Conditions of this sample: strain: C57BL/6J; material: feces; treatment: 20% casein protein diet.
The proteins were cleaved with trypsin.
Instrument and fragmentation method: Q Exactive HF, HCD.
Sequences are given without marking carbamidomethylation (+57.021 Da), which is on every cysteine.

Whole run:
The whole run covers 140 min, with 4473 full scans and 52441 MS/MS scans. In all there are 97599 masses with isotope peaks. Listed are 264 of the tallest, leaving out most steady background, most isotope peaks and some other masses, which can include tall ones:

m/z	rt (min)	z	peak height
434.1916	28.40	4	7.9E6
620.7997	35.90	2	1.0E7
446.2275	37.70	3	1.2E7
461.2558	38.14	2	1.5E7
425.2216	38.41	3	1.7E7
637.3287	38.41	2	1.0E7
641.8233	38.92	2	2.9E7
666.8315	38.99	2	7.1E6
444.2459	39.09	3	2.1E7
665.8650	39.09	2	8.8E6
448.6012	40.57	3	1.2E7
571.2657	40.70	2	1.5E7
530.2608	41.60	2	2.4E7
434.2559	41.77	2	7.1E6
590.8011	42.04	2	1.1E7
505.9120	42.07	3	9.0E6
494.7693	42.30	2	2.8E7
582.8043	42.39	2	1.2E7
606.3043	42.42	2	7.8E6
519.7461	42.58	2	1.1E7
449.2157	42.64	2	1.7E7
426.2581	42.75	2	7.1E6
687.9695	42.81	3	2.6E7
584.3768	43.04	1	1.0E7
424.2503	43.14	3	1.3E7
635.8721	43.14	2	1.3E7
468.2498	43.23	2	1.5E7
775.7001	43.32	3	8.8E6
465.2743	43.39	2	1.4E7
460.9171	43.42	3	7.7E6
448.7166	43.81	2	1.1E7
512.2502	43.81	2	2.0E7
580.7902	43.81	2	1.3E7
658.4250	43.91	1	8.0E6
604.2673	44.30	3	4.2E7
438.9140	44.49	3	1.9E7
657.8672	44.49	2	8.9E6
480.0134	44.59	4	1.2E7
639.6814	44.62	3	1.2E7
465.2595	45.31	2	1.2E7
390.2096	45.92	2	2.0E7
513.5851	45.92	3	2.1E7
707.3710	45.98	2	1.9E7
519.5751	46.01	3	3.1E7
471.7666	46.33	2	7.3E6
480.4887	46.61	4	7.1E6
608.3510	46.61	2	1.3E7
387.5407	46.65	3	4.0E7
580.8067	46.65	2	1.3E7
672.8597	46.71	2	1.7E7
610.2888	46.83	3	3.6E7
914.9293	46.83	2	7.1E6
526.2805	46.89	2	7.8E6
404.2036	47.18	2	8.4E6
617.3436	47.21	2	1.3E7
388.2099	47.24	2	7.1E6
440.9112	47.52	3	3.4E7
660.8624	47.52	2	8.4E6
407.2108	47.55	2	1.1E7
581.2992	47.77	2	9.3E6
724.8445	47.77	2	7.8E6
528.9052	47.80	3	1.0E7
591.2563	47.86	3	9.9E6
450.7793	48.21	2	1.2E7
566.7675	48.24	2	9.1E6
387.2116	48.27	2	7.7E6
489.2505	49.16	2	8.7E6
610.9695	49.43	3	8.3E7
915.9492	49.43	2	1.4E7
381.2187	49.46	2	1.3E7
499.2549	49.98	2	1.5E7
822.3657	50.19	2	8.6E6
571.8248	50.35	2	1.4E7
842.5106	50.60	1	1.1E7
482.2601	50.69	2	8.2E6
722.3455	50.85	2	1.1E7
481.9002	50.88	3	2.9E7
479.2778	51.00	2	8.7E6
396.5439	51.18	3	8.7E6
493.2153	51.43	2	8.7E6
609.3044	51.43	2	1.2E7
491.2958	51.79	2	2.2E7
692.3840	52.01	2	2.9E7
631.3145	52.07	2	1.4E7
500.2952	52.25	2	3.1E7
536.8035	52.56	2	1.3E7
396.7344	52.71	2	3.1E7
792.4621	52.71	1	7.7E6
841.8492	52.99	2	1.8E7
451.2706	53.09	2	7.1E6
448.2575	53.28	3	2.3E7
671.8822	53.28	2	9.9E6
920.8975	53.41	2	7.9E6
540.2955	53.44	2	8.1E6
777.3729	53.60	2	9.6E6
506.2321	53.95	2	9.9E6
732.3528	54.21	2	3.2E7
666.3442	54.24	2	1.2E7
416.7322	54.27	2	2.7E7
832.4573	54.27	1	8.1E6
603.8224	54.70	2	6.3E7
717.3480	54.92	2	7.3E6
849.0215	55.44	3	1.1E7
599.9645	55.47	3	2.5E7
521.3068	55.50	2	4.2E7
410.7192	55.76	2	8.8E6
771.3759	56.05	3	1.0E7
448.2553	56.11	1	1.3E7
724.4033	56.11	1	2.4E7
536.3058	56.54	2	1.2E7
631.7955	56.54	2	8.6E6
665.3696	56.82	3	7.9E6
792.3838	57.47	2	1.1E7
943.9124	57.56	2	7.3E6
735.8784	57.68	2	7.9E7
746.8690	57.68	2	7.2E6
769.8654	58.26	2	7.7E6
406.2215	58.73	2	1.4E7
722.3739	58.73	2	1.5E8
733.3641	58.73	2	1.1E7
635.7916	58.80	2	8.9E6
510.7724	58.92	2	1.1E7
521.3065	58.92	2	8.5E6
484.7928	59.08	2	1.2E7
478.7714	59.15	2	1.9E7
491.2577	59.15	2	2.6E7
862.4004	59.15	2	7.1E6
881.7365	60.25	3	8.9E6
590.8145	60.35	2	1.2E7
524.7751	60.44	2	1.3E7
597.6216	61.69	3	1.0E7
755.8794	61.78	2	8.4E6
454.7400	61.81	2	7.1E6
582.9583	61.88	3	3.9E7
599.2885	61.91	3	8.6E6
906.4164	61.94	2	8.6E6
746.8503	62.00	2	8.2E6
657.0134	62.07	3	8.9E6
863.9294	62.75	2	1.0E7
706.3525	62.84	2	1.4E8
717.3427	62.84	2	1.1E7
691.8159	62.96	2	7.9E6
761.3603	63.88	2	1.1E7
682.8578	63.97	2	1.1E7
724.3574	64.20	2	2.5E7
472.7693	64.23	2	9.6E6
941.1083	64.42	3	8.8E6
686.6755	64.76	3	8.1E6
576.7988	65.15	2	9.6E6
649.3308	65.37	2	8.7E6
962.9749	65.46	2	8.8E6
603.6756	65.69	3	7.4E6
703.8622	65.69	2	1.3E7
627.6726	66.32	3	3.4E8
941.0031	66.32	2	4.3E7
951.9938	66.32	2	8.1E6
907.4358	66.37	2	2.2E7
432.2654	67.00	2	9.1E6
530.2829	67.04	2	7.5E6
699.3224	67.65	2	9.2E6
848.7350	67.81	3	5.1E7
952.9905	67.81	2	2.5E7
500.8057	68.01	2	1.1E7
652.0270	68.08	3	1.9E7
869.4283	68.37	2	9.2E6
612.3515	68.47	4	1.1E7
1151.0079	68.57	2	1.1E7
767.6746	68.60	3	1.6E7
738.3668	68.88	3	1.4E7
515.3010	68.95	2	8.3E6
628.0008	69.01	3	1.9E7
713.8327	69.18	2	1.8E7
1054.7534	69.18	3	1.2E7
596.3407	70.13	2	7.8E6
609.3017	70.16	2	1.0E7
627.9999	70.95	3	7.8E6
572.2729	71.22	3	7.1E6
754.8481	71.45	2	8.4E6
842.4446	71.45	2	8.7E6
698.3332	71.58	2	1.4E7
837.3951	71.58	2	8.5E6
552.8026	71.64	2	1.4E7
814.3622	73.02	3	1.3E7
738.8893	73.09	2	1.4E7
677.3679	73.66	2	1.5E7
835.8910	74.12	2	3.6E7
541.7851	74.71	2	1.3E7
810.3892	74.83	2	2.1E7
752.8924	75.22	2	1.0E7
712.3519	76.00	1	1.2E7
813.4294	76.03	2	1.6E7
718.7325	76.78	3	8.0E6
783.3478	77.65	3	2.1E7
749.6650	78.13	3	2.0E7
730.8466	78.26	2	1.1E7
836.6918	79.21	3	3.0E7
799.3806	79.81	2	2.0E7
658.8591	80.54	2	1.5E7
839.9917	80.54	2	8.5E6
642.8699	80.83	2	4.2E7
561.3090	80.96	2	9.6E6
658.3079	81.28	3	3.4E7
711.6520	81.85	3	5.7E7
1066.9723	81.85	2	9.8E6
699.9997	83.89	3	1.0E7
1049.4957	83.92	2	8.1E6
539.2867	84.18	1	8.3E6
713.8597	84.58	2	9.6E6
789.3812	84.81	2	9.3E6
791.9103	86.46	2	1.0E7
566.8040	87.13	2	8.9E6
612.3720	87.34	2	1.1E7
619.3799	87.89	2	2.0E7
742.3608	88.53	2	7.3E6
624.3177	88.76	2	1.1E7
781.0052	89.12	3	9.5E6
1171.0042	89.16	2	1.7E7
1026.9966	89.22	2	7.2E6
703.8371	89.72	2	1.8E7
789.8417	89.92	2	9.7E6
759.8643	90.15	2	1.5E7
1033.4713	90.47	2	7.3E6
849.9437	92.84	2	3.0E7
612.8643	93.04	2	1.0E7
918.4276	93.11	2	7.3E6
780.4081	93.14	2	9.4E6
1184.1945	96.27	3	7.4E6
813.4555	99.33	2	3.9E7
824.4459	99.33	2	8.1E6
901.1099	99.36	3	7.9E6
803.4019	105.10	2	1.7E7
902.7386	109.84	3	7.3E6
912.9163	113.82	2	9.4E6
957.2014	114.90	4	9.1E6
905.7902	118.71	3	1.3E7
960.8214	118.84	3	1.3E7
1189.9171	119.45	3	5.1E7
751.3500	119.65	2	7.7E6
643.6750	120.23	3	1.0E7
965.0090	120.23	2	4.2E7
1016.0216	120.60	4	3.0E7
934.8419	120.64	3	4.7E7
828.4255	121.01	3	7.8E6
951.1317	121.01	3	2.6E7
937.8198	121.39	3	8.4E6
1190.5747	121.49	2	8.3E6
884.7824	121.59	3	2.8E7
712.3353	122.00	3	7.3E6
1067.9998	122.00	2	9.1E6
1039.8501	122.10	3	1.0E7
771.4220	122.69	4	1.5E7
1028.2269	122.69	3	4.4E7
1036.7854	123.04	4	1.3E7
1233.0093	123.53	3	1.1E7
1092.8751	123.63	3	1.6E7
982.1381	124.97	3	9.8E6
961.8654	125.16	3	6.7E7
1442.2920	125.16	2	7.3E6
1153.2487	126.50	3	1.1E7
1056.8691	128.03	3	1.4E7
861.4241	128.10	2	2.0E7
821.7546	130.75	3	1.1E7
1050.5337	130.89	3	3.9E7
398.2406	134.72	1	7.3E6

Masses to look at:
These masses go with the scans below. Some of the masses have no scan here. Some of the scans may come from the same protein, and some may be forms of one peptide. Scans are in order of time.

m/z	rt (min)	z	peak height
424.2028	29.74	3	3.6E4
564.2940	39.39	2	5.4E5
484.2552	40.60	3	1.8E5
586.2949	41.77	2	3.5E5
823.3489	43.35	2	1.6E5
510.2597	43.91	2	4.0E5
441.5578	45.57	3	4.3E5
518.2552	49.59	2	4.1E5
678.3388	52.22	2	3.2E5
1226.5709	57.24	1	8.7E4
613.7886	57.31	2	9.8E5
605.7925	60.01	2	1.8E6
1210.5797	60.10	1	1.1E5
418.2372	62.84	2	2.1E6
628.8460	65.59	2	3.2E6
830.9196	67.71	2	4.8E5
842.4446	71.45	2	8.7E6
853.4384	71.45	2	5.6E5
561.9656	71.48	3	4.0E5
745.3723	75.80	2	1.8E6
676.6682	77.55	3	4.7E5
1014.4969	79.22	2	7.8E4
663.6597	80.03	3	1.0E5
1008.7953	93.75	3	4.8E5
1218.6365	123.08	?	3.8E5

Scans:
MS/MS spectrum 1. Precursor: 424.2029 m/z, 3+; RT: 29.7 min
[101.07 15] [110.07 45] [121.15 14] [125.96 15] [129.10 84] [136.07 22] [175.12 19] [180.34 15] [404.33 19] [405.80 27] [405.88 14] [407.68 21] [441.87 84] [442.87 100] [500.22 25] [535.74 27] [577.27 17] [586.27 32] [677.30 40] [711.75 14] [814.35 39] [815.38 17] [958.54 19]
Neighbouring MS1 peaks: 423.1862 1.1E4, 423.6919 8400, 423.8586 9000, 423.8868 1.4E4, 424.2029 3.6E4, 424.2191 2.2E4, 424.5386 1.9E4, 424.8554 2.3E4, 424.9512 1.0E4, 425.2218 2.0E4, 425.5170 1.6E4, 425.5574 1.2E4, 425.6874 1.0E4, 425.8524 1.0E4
Best hit: VTAGQHCDNLR
Probability correct: 0.99
Annotation: 101.07 [immonium Q]; 110.07 [immonium H]; 175.12 [y1]; 407.68 [y6²⁺]; 500.22 [y8²⁺]; 535.74 [y9²⁺]; 577.27 [b6-NH3]; 586.27 [y10²⁺]; 677.30 [y5]; 814.35 [y6]

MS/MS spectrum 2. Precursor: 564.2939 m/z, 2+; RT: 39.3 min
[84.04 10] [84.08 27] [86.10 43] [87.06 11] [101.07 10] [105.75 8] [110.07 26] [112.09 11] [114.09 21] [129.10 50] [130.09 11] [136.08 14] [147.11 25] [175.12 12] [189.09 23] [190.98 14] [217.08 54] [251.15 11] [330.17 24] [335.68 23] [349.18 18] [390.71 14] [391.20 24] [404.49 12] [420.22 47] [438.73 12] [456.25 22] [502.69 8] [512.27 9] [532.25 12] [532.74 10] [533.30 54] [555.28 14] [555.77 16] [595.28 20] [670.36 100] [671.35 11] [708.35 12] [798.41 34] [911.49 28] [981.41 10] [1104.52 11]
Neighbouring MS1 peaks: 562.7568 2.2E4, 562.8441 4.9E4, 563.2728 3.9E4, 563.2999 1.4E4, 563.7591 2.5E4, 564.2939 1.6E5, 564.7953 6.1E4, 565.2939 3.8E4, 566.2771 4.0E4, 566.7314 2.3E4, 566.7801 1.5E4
Best hit: SELQHLASSR
Probability correct: 0.99
Annotation: 84.04 [immonium E-H2O]; 86.10 [immonium L/I]; 101.07 [immonium Q]; 110.07 [immonium H]; 112.09 [immonium R-NH3]; 175.12 [y1]; 189.09 [a2]; 217.08 [b2]; 251.15 [internal HL]; 330.17 [b3]; 335.68 [y6²⁺]; 349.18 [y3]; 390.71 [y7-H2O²⁺]; 391.20 [y7-NH3²⁺]; 420.22 [y4]; 456.25 [y8²⁺]; 512.27 [y9-NH3²⁺]; 533.30 [y5]; 555.28 [precursor-H2O²⁺]; 555.77 [precursor-NH3²⁺]; 595.28 [b5]; 670.36 [y6]; 798.41 [y7]; 911.49 [y8]

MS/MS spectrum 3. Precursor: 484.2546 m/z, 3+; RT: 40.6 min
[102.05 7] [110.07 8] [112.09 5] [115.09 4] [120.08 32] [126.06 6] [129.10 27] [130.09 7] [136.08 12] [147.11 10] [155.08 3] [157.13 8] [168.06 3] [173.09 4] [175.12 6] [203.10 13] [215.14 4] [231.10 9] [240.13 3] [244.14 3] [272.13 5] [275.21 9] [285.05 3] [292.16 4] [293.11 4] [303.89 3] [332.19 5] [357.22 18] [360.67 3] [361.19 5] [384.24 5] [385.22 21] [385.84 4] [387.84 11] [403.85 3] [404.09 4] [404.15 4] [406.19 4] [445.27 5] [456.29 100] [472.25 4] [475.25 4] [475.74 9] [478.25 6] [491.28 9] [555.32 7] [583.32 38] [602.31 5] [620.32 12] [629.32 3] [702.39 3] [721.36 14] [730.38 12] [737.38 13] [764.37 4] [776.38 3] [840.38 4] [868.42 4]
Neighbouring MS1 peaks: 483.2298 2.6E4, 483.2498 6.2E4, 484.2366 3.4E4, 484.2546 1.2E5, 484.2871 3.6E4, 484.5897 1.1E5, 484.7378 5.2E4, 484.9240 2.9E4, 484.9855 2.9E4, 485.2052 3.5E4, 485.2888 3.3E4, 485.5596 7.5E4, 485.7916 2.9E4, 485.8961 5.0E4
Best hit: SRLPEFTESEKK
Probability correct: 0.99
Annotation: 102.05 [immonium E]; 112.09 [immonium R-NH3]; 120.08 [immonium F]; 129.10 [y1-H2O]; 130.09 [y1-NH3]; 147.11 [y1]; 244.14 [b2]; 275.21 [y2]; 292.16 [b5²⁺]; 357.22 [b3]; 361.19 [y6²⁺]; 478.25 [precursor-H2O³⁺]; 491.28 [y4]; 555.32 [a5]; 583.32 [b5]; 602.31 [y5-H2O]; 620.32 [y5]; 702.39 [a6]; 730.38 [b6]

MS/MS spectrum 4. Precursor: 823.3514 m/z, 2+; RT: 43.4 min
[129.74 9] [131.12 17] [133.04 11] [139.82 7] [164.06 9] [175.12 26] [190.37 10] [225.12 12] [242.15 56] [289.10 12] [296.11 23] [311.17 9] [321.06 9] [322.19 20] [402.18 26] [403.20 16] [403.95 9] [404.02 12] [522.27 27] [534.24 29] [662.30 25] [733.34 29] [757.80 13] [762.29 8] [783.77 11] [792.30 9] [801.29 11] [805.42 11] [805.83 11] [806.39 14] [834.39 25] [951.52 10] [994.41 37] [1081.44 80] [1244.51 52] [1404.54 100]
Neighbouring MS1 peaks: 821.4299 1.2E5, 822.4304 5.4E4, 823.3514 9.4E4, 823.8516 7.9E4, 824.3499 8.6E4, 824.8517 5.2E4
Best hit: LQCYSCTAQMNNR
Probability correct: 0.99
Annotation: 133.04 [immonium C(cam)]; 175.12 [y1]; 225.12 [b2-NH3]; 242.15 [b2]; 402.18 [b3]; 403.20 [y3]; 534.24 [y4]; 662.30 [y5]; 733.34 [y6]; 757.80 [y12-H2O²⁺]; 834.39 [y7]; 994.41 [y8]; 1081.44 [y9]; 1244.51 [y10]; 1404.54 [y11]

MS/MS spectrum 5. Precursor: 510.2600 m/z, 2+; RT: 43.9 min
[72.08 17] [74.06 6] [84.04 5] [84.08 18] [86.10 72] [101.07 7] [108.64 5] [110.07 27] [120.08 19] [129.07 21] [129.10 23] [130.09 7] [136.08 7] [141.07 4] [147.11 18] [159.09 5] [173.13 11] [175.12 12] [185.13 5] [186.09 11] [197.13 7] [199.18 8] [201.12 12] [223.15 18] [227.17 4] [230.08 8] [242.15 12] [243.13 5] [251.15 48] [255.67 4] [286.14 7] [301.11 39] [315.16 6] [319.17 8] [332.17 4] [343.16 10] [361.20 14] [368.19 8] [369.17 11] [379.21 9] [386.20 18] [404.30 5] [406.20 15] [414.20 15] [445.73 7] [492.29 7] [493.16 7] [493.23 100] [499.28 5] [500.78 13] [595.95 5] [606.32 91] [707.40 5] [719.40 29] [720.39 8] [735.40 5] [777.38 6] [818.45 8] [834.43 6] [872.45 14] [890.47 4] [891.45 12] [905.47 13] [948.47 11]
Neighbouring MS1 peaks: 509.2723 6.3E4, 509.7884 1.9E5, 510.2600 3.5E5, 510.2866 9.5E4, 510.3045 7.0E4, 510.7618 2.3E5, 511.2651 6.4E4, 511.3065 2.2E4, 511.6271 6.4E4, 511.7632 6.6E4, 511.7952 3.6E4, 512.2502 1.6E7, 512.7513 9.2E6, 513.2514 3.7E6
Best hit: AGGDLLSSGSR
Probability correct: 0.99
Annotation: 86.10 [immonium L/I]; 101.07 [a2]; 129.07 [b2]; 173.13 [internal LS-CO]; 175.12 [y1]; 186.09 [b3]; 199.18 [internal LL-CO]; 201.12 [internal LS]; 227.17 [internal LL]; 230.08 [internal GGD]; 286.14 [internal GDL]; 301.11 [b4]; 319.17 [y3]; 343.16 [internal GGDL]; 386.20 [a5]; 406.20 [y4]; 414.20 [b5]; 493.23 [y5]; 606.32 [y6]; 719.40 [y7]; 834.43 [y8]; 891.45 [y9]; 948.47 [y10]

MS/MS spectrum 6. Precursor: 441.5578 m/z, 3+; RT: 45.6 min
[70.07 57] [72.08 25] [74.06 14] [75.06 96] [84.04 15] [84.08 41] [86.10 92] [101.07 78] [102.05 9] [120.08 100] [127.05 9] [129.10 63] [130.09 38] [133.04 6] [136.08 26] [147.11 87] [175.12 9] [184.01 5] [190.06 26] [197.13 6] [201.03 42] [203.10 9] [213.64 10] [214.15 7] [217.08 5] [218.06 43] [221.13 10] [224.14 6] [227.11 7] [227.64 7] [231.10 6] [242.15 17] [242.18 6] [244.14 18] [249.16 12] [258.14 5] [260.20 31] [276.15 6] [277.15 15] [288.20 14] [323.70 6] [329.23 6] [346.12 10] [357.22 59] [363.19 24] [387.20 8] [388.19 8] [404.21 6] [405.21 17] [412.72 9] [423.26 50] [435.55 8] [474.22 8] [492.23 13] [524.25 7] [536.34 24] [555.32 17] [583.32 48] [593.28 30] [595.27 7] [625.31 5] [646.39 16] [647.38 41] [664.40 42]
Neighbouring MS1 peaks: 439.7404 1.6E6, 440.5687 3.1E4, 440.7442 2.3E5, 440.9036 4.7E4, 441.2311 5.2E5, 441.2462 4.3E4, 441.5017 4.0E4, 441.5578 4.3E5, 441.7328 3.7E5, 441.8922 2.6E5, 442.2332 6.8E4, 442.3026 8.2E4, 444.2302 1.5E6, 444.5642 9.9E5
Relative to scan 3, the neutral mass is about 128.09 Da lighter. Recurring here: scan 3's b2, b3, b5 and y1. Moved by the same mass: that scan's y4 to 363.19 (y3 here), y5 to 492.23 (y4 here).
Best hit: SRLPEFTESEK
Probability correct: 0.99
Annotation: 70.07 [immonium P]; 74.06 [y1²⁺]; 84.04 [immonium E-H2O]; 84.08 [immonium K-NH3]; 86.10 [immonium L/I]; 102.05 [immonium E]; 120.08 [immonium F]; 129.10 [y1-H2O]; 130.09 [y1-NH3]; 147.11 [y1]; 203.10 [internal TE-CO]; 217.08 [internal ES]; 227.11 [b2-NH3]; 227.64 [b4²⁺]; 231.10 [internal TE]; 244.14 [b2]; 258.14 [y2-H2O]; 276.15 [y2]; 329.23 [a3]; 357.22 [b3]; 363.19 [y3]; 435.55 [precursor-H2O³⁺]; 474.22 [y4-H2O]; 492.23 [y4]; 555.32 [a5]; 583.32 [b5]; 593.28 [y5]

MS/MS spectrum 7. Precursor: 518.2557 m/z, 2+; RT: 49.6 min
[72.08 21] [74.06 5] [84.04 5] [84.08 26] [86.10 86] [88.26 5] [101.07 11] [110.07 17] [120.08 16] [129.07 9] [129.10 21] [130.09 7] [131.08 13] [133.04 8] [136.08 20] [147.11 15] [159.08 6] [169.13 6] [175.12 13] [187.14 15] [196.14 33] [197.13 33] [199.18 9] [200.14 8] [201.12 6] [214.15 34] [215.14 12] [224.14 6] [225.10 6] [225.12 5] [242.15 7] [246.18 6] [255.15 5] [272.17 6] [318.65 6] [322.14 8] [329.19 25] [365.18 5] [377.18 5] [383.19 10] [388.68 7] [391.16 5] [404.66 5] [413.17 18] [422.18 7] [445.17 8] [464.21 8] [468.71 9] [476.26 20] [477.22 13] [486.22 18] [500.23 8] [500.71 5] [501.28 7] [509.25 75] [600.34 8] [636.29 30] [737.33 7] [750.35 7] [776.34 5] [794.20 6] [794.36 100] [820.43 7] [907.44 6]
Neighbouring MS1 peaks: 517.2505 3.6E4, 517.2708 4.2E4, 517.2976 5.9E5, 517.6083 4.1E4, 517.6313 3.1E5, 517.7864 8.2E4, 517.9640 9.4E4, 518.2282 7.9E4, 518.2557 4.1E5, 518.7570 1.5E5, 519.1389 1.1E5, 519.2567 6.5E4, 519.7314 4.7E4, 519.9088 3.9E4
Best hit: QIGTCFGPR
Probability correct: 0.99
Annotation: 74.06 [immonium T]; 84.04 [immonium Q-NH3]; 86.10 [immonium L/I]; 101.07 [a1]; 120.08 [immonium F]; 131.08 [internal GT-CO]; 133.04 [immonium C(cam)]; 159.08 [internal GT]; 175.12 [y1]; 214.15 [a2]; 224.14 [b2-H2O]; 225.12 [b2-NH3]; 242.15 [b2]; 255.15 [y2-NH3]; 272.17 [y2]; 318.65 [y5²⁺]; 329.19 [y3]; 383.19 [b4-NH3]; 388.68 [y7-H2O²⁺]; 476.26 [y4]; 509.25 [precursor-H2O²⁺]; 636.29 [y5]; 737.33 [y6]; 776.34 [y7-H2O]; 794.36 [y7]; 907.44 [y8]

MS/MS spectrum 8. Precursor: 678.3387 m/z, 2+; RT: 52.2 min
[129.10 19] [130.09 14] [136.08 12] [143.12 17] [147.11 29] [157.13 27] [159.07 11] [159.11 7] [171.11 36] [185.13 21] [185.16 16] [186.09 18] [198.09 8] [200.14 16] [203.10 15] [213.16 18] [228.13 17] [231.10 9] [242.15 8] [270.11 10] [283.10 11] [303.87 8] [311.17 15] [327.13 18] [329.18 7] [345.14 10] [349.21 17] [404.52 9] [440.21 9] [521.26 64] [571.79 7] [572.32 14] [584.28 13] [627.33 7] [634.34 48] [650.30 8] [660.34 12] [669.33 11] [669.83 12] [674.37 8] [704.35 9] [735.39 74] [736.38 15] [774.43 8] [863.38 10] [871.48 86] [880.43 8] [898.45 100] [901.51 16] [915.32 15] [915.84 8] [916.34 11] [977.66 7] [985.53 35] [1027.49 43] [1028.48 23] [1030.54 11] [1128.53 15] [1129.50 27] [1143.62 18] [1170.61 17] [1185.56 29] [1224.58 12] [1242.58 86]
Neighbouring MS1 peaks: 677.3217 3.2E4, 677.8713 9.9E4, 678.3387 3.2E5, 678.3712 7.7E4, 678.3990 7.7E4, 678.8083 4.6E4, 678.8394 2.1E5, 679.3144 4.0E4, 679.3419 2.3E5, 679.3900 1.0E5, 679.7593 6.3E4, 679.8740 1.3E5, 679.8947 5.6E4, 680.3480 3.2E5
Best hit: no reliable match

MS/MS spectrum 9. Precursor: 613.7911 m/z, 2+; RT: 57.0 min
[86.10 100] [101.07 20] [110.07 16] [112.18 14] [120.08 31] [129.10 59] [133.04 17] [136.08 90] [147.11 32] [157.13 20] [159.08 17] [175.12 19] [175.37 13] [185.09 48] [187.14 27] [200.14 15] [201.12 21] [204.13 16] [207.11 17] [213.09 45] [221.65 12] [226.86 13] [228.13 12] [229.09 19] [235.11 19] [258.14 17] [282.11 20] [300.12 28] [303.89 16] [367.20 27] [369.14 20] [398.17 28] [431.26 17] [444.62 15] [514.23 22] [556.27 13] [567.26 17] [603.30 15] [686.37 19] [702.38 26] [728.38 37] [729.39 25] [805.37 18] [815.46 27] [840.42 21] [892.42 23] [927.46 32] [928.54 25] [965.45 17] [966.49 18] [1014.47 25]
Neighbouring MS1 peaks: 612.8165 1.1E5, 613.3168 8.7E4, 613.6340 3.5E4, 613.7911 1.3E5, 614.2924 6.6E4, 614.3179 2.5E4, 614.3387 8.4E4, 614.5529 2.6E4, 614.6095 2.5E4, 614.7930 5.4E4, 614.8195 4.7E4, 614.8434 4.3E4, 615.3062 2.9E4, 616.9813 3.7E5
Best hit: DPSSNIVM(+15.99)YGK
Probability correct: 0.99
Annotation: 86.10 [immonium L/I]; 129.10 [y1-H2O]; 136.08 [immonium Y]; 147.11 [y1]; 185.09 [a2]; 200.14 [internal NI-CO]; 204.13 [y2]; 213.09 [b2]; 228.13 [internal NI]; 282.11 [b3-H2O]; 300.12 [b3]; 367.20 [y3]; 369.14 [b4-H2O]; 514.23 [y4]; 556.27 [y10²⁺]; 840.42 [y7]; 927.46 [y8]; 1014.47 [y9]

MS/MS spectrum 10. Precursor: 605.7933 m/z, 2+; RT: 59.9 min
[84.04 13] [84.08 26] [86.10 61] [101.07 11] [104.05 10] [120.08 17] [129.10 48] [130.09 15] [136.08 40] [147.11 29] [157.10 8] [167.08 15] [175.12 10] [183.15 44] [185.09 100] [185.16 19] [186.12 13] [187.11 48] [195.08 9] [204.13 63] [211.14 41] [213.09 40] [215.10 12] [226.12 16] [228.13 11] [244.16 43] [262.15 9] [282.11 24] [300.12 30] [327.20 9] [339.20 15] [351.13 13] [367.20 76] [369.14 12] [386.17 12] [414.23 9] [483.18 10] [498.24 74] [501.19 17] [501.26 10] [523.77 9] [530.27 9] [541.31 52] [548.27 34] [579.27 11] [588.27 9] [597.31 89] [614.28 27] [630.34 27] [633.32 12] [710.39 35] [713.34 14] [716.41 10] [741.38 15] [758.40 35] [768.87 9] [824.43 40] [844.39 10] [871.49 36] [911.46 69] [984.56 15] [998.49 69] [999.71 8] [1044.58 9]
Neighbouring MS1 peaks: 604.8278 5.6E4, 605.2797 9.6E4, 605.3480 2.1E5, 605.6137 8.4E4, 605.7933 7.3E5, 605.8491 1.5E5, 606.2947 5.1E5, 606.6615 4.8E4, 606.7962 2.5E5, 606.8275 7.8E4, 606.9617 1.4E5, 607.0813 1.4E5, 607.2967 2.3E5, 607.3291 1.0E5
Compared with scan 9, this peptide measures about 16.00 Da lighter. Recurring here: that scan's b2, b3, y1, y2 and y3. Moved by the same mass, divided by the ion's charge: scan 9's y4 to 498.24, y7 to 824.43, y8 to 911.46, y9 to 998.49, y10²⁺ to 548.27.
Best hit: DPSSNIVMYGK
Probability correct: 0.99
Annotation: 84.08 [immonium K-NH3]; 86.10 [immonium L/I]; 104.05 [immonium M]; 129.10 [y1-H2O]; 130.09 [y1-NH3]; 136.08 [immonium Y]; 147.11 [y1]; 185.09 [a2]; 186.12 [y2-H2O]; 187.11 [y2-NH3]; 195.08 [b2-H2O]; 204.13 [y2]; 213.09 [b2]; 228.13 [internal NI]; 282.11 [b3-H2O]; 300.12 [b3]; 327.20 [internal NIV]; 367.20 [y3]; 369.14 [b4-H2O]; 386.17 [internal PSSN]; 414.23 [internal SNIV]; 483.18 [b5-H2O]; 498.24 [y4]; 501.19 [b5]; 548.27 [y10²⁺]; 597.31 [y5]; 614.28 [b6]; 710.39 [y6]; 713.34 [b7]; 824.43 [y7]; 844.39 [b8]; 911.46 [y8]; 998.49 [y9]

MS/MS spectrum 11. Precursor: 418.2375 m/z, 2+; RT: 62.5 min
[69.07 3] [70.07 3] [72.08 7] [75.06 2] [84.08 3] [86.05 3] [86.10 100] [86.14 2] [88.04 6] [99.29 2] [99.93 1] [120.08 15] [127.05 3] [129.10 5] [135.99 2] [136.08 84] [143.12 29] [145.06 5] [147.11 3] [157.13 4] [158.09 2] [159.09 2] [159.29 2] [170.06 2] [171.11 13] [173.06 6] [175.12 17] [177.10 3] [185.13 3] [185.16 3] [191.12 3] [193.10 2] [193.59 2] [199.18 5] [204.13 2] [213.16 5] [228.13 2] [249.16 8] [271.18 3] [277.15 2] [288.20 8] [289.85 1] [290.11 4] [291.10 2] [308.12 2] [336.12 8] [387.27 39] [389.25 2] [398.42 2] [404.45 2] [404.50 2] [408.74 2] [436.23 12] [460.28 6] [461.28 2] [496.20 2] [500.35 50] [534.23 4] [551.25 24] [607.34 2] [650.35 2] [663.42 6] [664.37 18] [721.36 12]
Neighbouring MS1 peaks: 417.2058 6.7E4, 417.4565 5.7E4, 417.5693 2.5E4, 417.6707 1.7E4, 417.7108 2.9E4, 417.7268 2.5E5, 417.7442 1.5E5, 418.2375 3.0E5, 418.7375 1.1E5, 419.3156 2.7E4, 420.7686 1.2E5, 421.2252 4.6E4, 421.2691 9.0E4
Best hit: GDYLVLR
Probability correct: 0.45
Competing matches: GDYIVIR [0.45]
Annotation for the first candidate: 72.08 [immonium V]; 86.10 [immonium L/I]; 88.04 [immonium D]; 136.08 [immonium Y]; 145.06 [a2]; 158.09 [y1-NH3]; 173.06 [b2]; 175.12 [y1]; 185.16 [internal LV-CO]; 213.16 [internal LV]; 249.16 [internal YL-CO]; 271.18 [y2-NH3]; 277.15 [internal YL]; 288.20 [y2]; 308.12 [a3]; 336.12 [b3]; 387.27 [y3]; 500.35 [y4]; 663.42 [y5]

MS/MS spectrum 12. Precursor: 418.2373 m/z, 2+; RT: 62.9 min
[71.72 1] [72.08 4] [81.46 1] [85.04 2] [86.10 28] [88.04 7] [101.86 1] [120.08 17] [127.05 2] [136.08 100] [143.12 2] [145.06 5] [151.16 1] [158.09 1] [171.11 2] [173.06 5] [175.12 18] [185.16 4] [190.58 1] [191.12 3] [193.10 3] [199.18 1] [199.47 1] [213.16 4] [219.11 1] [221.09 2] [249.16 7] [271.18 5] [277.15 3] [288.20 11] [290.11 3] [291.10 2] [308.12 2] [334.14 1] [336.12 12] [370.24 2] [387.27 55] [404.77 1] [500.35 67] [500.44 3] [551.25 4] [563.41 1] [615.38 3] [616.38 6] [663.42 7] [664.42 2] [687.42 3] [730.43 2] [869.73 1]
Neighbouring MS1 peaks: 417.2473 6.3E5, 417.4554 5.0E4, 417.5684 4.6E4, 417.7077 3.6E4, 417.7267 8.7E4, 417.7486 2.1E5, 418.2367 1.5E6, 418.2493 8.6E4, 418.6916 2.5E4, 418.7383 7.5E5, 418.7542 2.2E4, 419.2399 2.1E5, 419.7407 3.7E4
Best hit: GYDIVLR
Probability correct: 0.25
Competing matches: GDYLVLR [0.25]; GDYIVIR [0.25]; something else [0.25]
Annotation for the first candidate: 72.08 [immonium V]; 86.10 [immonium L/I]; 88.04 [immonium D]; 136.08 [immonium Y]; 158.09 [y1-NH3]; 175.12 [y1]; 185.16 [internal IV-CO]; 193.10 [a2]; 213.16 [internal IV]; 221.09 [b2]; 271.18 [y2-NH3]; 288.20 [y2]; 308.12 [a3]; 336.12 [b3]; 370.24 [y3-NH3]; 387.27 [y3]; 500.35 [y4]; 615.38 [y5]

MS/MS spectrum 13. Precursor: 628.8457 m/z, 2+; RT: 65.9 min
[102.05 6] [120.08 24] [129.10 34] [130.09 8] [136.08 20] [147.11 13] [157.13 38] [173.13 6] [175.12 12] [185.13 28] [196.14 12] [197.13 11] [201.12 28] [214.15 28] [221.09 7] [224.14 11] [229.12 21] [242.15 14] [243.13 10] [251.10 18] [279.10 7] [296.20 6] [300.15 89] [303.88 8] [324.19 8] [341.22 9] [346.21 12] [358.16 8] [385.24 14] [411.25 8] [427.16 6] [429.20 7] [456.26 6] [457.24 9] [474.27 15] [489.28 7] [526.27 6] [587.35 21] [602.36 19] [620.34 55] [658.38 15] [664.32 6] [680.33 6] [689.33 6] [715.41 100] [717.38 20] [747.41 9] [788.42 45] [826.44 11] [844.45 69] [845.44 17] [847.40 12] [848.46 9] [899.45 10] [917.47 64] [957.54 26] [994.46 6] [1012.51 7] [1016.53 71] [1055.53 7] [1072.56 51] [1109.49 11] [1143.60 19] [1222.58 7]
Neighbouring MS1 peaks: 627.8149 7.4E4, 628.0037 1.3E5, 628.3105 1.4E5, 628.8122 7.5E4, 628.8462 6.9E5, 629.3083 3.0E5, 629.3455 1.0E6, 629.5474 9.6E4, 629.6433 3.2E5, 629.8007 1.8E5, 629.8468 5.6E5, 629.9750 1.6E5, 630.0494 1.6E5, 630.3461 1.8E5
Best hit: LADLEGALQQAK
Probability correct: 0.99
Annotation: 102.05 [immonium E]; 129.10 [y1-H2O]; 130.09 [y1-NH3]; 147.11 [y1]; 157.13 [a2]; 185.13 [b2]; 201.12 [y2-NH3]; 214.15 [internal LQ-CO]; 229.12 [internal DL]; 242.15 [internal LQ]; 243.13 [internal LE]; 300.15 [b3]; 346.21 [y3]; 358.16 [internal DLE]; 429.20 [internal ADLE]; 456.26 [y4-H2O]; 457.24 [y4-NH3]; 474.27 [y4]; 587.35 [y5]; 620.34 [precursor-NH3²⁺]; 658.38 [y6]; 715.41 [y7]; 826.44 [y8-H2O]; 844.45 [y8]; 957.54 [y9]; 1055.53 [y10-NH3]; 1072.56 [y10]; 1143.60 [y11]

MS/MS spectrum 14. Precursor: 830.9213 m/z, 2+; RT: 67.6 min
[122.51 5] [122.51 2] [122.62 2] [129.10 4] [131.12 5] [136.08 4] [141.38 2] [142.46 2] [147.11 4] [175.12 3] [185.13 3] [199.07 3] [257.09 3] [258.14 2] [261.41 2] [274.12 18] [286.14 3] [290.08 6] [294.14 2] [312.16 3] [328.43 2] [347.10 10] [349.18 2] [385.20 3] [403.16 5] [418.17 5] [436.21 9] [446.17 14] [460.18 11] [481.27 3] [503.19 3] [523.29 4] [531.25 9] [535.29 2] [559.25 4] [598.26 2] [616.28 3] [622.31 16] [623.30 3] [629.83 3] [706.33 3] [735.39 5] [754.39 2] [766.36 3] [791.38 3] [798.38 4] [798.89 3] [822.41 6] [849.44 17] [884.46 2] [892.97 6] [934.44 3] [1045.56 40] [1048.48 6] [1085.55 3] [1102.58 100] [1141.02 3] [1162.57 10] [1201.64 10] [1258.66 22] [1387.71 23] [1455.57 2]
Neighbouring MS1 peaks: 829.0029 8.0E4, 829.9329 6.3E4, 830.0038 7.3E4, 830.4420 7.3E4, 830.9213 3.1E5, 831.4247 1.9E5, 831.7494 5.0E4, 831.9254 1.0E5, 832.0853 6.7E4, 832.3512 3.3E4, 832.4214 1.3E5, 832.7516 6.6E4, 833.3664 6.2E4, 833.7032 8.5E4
Best hit: ICEGVGPVNISVSSSR
Probability correct: 0.85
Competing matches: LCEGVGPVNISVSSSR [0.15]
Annotation for the first candidate: 175.12 [y1]; 274.12 [b2]; 286.14 [internal EGV]; 290.08 [internal CE]; 347.10 [internal CEG]; 349.18 [y3]; 403.16 [b3]; 436.21 [y4]; 446.17 [internal CEGV]; 460.18 [b4]; 523.29 [y10²⁺]; 531.25 [a5]; 535.29 [y5]; 559.25 [b5]; 598.26 [b6-H2O]; 616.28 [b6]; 622.31 [y6]; 629.83 [y13²⁺]; 735.39 [y7]; 822.41 [precursor-NH3²⁺]; 849.44 [y8]; 1045.56 [y10]; 1085.55 [y11-NH3]; 1102.58 [y11]; 1201.64 [y12]; 1258.66 [y13]; 1387.71 [y14]

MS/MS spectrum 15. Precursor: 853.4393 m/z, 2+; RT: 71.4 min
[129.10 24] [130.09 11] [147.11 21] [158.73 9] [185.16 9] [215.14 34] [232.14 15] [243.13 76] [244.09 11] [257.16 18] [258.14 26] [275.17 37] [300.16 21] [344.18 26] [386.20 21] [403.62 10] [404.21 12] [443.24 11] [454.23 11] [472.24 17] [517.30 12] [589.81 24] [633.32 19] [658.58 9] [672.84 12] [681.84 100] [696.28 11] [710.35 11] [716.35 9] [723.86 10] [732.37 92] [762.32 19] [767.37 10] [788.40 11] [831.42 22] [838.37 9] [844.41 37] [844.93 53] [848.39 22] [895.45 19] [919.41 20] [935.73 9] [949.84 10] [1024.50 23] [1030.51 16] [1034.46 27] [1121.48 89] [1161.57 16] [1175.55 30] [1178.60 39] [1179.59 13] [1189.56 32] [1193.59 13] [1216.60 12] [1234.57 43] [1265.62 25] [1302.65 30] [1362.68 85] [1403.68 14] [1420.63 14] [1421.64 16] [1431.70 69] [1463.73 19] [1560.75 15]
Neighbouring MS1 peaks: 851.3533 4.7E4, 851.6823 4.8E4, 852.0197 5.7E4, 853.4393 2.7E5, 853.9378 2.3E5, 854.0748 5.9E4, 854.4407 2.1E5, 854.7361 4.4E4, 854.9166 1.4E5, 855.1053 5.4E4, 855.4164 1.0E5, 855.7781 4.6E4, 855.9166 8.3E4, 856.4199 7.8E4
Best hit: LETPSPDTNLVLEQK plus a sodium ion in place of a proton (+21.982 Da), site not determined
Probability correct: 0.90
Annotation: 129.10 [y1-H2O]; 130.09 [y1-NH3]; 147.11 [y1]; 215.14 [a2]; 243.13 [b2]; 257.16 [y2-H2O]; 258.14 [y2-NH3]; 275.17 [y2]; 344.18 [b3]; 386.20 [y3-H2O]; 404.21 [y3]; 517.30 [y4]; 589.81 [y10²⁺]; 633.32 [y11²⁺]; 672.84 [y12-H2O²⁺]; 681.84 [y12²⁺]; 723.86 [y13-NH3²⁺]; 732.37 [y13²⁺]; 762.32 [b7]; 844.41 [precursor-H2O²⁺]; 844.93 [precursor-NH3²⁺]; 1161.57 [y10-NH3]; 1178.60 [y10]; 1189.56 [b11]; 1265.62 [y11]; 1302.65 [b12]; 1362.68 [y12]; 1431.70 [b13]; 1463.73 [y13]

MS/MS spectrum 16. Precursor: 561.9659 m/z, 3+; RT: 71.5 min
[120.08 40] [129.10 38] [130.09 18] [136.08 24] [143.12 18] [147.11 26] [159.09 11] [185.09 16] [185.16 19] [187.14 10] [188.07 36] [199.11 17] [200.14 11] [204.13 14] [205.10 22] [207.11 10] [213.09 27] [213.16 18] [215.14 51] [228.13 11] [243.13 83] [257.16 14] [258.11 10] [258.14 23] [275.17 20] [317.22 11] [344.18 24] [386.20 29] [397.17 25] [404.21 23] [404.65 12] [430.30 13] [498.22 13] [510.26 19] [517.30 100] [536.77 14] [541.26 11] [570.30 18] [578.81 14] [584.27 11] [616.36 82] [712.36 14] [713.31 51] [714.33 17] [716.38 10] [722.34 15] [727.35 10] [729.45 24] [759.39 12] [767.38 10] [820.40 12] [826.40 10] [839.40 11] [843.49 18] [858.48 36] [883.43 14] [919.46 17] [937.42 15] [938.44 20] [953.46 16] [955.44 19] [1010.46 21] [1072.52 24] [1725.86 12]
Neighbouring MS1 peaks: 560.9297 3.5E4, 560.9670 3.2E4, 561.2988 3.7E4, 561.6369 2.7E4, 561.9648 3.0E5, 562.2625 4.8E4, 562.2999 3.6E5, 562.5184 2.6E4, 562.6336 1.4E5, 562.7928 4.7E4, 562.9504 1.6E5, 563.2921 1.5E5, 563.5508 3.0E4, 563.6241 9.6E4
Relative to scan 15, this peptide measures about 21.99 Da lighter. The peaks in common include that scan's b2, b3, y1, y2, y3 and y4. Shifted by that mass, divided by the ion's charge: scan 15's y10²⁺ to 578.81.
Best hit: LETPSPDTNLVLEQK
Probability correct: 0.99
Annotation: 129.10 [y1-H2O]; 130.09 [y1-NH3]; 147.11 [y1]; 185.09 [internal PS]; 185.16 [internal LV-CO]; 199.11 [internal TP]; 200.14 [internal NL-CO]; 213.09 [internal PD]; 213.16 [internal LV]; 215.14 [a2]; 228.13 [internal NL]; 243.13 [b2]; 257.16 [y2-H2O]; 258.14 [y2-NH3]; 275.17 [y2]; 344.18 [b3]; 386.20 [y3-H2O]; 397.17 [internal PSPD]; 404.21 [y3]; 498.22 [internal PSPDT]; 510.26 [b5-H2O]; 517.30 [y4]; 541.26 [internal PDTNL]; 570.30 [y10-NH3²⁺]; 578.81 [y10²⁺]; 616.36 [y5]; 722.34 [b7-H2O]; 729.45 [y6]; 843.49 [y7]; 937.42 [b9-H2O]; 955.44 [b9]

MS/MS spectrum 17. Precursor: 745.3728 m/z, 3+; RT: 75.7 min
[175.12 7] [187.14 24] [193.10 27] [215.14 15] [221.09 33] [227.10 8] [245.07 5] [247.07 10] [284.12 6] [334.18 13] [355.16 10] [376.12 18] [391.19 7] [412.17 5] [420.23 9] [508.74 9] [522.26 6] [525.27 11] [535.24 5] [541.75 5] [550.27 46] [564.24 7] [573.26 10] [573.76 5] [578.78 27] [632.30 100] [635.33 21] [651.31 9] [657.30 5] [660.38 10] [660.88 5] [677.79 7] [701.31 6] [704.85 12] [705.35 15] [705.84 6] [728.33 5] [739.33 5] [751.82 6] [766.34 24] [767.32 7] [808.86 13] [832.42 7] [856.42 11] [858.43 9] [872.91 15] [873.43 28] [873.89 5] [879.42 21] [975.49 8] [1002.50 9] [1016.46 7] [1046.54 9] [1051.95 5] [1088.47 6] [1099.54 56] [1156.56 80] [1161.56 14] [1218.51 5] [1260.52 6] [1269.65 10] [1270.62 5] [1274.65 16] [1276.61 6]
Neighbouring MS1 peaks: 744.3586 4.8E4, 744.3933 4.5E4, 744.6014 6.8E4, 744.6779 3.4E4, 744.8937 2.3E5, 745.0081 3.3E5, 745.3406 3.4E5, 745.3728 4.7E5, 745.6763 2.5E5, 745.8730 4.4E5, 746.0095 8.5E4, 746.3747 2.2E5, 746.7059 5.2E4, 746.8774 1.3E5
Best hit: no peptide assigned
Some peaks fit a peptide that may have been co-isolated: GYLGPEQLPDCLK/2 at m/z 745.37, with 221.09 [b2]; 334.18 [b3]; 420.23 [y3]; 632.30 [y5]; 858.43 [b8]; 1002.50 [y8]; 1099.54 [y9]; 1156.56 [y10]; 1269.65 [y11]

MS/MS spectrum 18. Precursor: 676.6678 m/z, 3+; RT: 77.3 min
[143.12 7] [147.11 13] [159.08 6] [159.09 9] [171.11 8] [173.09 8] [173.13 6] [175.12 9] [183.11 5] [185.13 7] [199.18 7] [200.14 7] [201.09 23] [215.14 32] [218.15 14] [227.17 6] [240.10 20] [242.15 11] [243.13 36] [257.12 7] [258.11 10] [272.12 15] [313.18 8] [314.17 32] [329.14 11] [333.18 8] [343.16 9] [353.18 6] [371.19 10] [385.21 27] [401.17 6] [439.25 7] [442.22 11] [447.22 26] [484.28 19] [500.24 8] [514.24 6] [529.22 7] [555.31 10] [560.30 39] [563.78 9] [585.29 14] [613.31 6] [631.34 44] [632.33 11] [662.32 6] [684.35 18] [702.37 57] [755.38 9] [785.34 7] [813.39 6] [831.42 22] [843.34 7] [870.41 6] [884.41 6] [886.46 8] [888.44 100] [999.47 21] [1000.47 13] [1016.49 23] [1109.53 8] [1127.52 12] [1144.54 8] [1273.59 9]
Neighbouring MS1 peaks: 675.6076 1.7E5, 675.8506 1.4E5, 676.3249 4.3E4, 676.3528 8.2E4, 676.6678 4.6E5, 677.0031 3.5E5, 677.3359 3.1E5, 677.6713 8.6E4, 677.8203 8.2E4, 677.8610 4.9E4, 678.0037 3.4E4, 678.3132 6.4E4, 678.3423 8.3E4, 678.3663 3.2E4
Best hit: LEAAVAEAEQQGEAALNDAK
Probability correct: 0.80
Competing matches: LEGAIAEAEQQGEAALNDAK [0.15]
Annotation for the first candidate: 143.12 [internal AV-CO]; 147.11 [y1]; 171.11 [internal AV]; 173.09 [internal EA-CO]; 185.13 [internal AL]; 200.14 [y2-H2O]; 201.09 [internal EA]; 215.14 [a2]; 218.15 [y2]; 240.10 [internal EQ-H2O]; 242.15 [internal AAV]; 243.13 [b2]; 257.12 [internal QQ]; 258.11 [internal EQ]; 272.12 [internal EAA]; 313.18 [internal AAVA]; 314.17 [b3]; 329.14 [internal AEQ]; 333.18 [y3]; 343.16 [internal LND]; 371.19 [internal EAAV]; 385.21 [b4]; 401.17 [internal AEAE]; 447.22 [y4]; 484.28 [b5]; 500.24 [y10-NH3²⁺]; 555.31 [b6]; 560.30 [y5]; 563.78 [y11-H2O²⁺]; 631.34 [y6]; 684.35 [b7]; 702.37 [y7]; 755.38 [b8]; 813.39 [y8-H2O]; 831.42 [y8]; 870.41 [y9-H2O]; 884.41 [y18-H2O²⁺]; 888.44 [y9]; 999.47 [y10-NH3]; 1016.49 [y10]; 1127.52 [y11-NH3]; 1144.54 [y11]; 1273.59 [y12]

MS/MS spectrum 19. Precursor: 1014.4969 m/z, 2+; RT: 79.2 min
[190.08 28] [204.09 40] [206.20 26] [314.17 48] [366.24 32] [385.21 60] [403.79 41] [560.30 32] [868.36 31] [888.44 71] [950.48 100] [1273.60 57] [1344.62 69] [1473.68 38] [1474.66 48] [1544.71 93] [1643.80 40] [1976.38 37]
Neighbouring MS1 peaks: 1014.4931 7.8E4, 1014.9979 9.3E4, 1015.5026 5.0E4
Best hit: LEAAVAEAEQQGEAALNDAK
Probability correct: 0.90
Annotation: 314.17 [b3]; 385.21 [b4]; 560.30 [y5]; 888.44 [y9]; 1273.60 [y12]; 1344.62 [y13]; 1473.68 [y14]; 1544.71 [y15]; 1643.80 [y16]

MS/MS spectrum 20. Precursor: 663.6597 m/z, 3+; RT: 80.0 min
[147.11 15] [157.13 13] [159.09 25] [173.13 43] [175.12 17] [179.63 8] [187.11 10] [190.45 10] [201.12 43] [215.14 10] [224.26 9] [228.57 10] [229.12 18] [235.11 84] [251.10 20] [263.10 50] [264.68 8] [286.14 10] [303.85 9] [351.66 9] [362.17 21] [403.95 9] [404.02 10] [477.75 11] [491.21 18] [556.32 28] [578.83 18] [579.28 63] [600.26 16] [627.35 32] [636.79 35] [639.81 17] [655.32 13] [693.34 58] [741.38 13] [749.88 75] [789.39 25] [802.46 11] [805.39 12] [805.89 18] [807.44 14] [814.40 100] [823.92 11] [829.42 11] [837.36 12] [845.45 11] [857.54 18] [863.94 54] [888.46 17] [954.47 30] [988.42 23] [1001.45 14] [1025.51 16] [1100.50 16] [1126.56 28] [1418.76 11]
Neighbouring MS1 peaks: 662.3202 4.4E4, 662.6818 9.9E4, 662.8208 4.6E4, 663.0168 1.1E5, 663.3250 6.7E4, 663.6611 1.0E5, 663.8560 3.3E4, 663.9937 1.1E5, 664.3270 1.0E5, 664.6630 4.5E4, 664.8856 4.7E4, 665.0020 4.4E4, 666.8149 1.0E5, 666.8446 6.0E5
Best hit: DFVEILDGRDSDAPVQGR
Probability correct: 0.99
Annotation: 175.12 [y1]; 201.12 [internal VE-CO]; 229.12 [internal VE]; 235.11 [a2]; 263.10 [b2]; 362.17 [b3]; 491.21 [b4]; 556.32 [y5]; 579.28 [y11²⁺]; 627.35 [y6]; 636.79 [y12²⁺]; 693.34 [y13²⁺]; 749.88 [y14²⁺]; 805.39 [y15-H2O²⁺]; 805.89 [y15-NH3²⁺]; 814.40 [y15²⁺]; 829.42 [y8]; 863.94 [y16²⁺]

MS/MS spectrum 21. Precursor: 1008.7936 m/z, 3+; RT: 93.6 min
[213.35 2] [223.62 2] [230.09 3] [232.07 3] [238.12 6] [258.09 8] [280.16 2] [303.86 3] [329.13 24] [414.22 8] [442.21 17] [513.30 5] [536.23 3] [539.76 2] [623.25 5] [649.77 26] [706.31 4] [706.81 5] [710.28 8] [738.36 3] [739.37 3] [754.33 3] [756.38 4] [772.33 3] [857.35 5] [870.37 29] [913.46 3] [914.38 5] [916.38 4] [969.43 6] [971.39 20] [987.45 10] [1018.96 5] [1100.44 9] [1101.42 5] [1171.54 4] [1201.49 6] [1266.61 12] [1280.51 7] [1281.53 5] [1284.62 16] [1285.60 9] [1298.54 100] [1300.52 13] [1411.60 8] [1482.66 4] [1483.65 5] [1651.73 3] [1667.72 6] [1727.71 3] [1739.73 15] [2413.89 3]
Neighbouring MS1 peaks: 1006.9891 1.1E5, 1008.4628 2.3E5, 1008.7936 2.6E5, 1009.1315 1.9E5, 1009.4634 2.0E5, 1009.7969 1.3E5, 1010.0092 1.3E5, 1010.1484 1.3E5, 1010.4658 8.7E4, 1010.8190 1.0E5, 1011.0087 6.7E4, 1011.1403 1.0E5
Best hit: GGSVLVGDACAPSIPCALPTEGGFSSCSGGR with an M+1 precursor
Probability correct: 0.99
Annotation: 230.09 [internal PC-CO]; 232.07 [internal AC]; 258.09 [internal PC]; 329.13 [internal CAP]; 442.21 [internal IPCA]; 513.30 [b6]; 536.23 [y5]; 623.25 [y6]; 649.77 [y13²⁺]; 706.31 [y14²⁺]; 706.81 [y14²⁺ M+1]; 710.28 [y7]; 738.36 [b9-H2O]; 739.37 [b9-H2O M+1]; 756.38 [b9]; 857.35 [y8]; 870.37 [y17²⁺]; 914.38 [y9]; 969.43 [b11-H2O]; 971.39 [y10]; 987.45 [b11]; 1018.96 [y20²⁺]; 1100.44 [y11]; 1171.54 [b13]; 1201.49 [y12]; 1266.61 [b14-H2O]; 1280.51 [y13-H2O]; 1281.53 [y13-NH3]; 1284.62 [b14]; 1298.54 [y13]; 1411.60 [y14]; 1482.66 [y15]; 1483.65 [y30²⁺]; 1739.73 [y17]

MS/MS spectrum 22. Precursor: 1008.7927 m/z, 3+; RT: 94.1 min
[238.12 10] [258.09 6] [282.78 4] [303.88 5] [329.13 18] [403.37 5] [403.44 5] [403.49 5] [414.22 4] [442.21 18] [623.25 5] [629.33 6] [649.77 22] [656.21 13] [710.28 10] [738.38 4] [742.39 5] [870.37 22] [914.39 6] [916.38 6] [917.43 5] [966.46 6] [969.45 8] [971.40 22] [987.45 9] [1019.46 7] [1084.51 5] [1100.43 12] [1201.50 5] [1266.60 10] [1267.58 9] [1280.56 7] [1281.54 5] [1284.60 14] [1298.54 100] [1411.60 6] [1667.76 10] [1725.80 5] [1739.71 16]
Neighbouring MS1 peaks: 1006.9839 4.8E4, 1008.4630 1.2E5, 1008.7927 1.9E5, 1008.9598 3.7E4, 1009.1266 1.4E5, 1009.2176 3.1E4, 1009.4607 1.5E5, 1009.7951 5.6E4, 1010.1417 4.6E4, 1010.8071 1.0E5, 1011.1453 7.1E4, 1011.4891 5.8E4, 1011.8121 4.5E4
Best hit: GGSVLVGDACAPSIPCALPTEGGFSSCSGGR with an M+1 precursor
Probability correct: 0.90
Annotation: 258.09 [internal PC]; 329.13 [internal CAP]; 442.21 [internal IPCA]; 623.25 [y6]; 649.77 [y13²⁺]; 710.28 [y7]; 738.38 [b9-H2O]; 870.37 [y17²⁺]; 914.39 [y9]; 969.45 [b11-H2O]; 971.40 [y10]; 987.45 [b11]; 1084.51 [b12]; 1100.43 [y11]; 1201.50 [y12]; 1266.60 [b14-H2O]; 1281.54 [y13-NH3]; 1284.60 [b14]; 1298.54 [y13]; 1411.60 [y14]; 1725.80 [b18]; 1739.71 [y17]

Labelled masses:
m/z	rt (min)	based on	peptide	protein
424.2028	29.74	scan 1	VTAGQHCDNLR	Krt84 (or a close relative), a contaminant
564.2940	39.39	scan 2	SELQHLASSR	Lct
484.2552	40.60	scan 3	SRLPEFTESEKK	Lct
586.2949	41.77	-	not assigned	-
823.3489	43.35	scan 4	LQCYSCTAQMNNR	Psca
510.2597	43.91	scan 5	AGGDLLSSGSR	Krt84 (or a close relative), a contaminant
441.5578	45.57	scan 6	SRLPEFTESEK	Lct
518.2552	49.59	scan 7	QIGTCFGPR	DEFB2 (or a close relative)
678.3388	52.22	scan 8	not assigned	-
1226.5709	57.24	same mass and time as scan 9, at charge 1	DPSSNIVM(+15.99)YGK	Lypd8l
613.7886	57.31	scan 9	DPSSNIVM(+15.99)YGK	Lypd8l
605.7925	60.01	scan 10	DPSSNIVMYGK	Lypd8l
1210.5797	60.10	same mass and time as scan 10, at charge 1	DPSSNIVMYGK	Lypd8l
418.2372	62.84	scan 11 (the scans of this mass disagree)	GDYLVLR (I or L uncertain)	Cubn
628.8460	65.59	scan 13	LADLEGALQQAK	Krt84 (or a close relative), a contaminant
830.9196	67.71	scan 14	ICEGVGPVNISVSSSR	Krt84 (or a close relative), a contaminant
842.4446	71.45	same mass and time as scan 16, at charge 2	LETPSPDTNLVLEQK	Lypd8l
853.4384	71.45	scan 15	LETPSPDTNLVLEQK plus a sodium ion in place of a proton (+21.982 Da), site not determined	Lypd8l
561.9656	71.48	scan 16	LETPSPDTNLVLEQK	Lypd8l
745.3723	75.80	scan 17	not assigned	-
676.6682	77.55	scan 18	LEAAVAEAEQQGEAALNDAK (uncertain)	Krt84 (or a close relative), a contaminant, if the peptide is right
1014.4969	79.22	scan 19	LEAAVAEAEQQGEAALNDAK	Krt84 (or a close relative), a contaminant
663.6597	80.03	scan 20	DFVEILDGRDSDAPVQGR	Cubn
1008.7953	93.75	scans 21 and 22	GGSVLVGDACAPSIPCALPTEGGFSSCSGGR with an M+1 precursor	Krt84 (or a close relative), a contaminant
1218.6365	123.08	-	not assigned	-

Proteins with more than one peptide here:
- Scans 1, 5, 13, 14, 19, 21 and 22: 6 peptides of Keratin, type II cuticular Hb4 (Krt84, Q99M73, Mus musculus), a common contaminant. These scans cover residues 373-383, 413-432, 435-446, 484-499 and 542-583 of its 603 residues. Scan 18 may belong here too.
- Scans 2, 3 and 6: 3 peptides of Lactase/phlorizin hydrolase (Lct, F8VPT3, Mus musculus). These scans cover residues 1179-1188 and 1662-1673 of its 1931 residues.
- Scans 9, 10, 15 and 16: 2 peptides of EP1 (Lypd8l, Q6YI28, Mus musculus). These scans cover residues 59-73 and 160-170 of its 220 residues.
- Scans 11 and 20: 2 peptides of Cubilin (Cubn, Q9JLB4, Mus musculus). These scans cover residues 1678-1695 and 2150-2156 of its 3623 residues.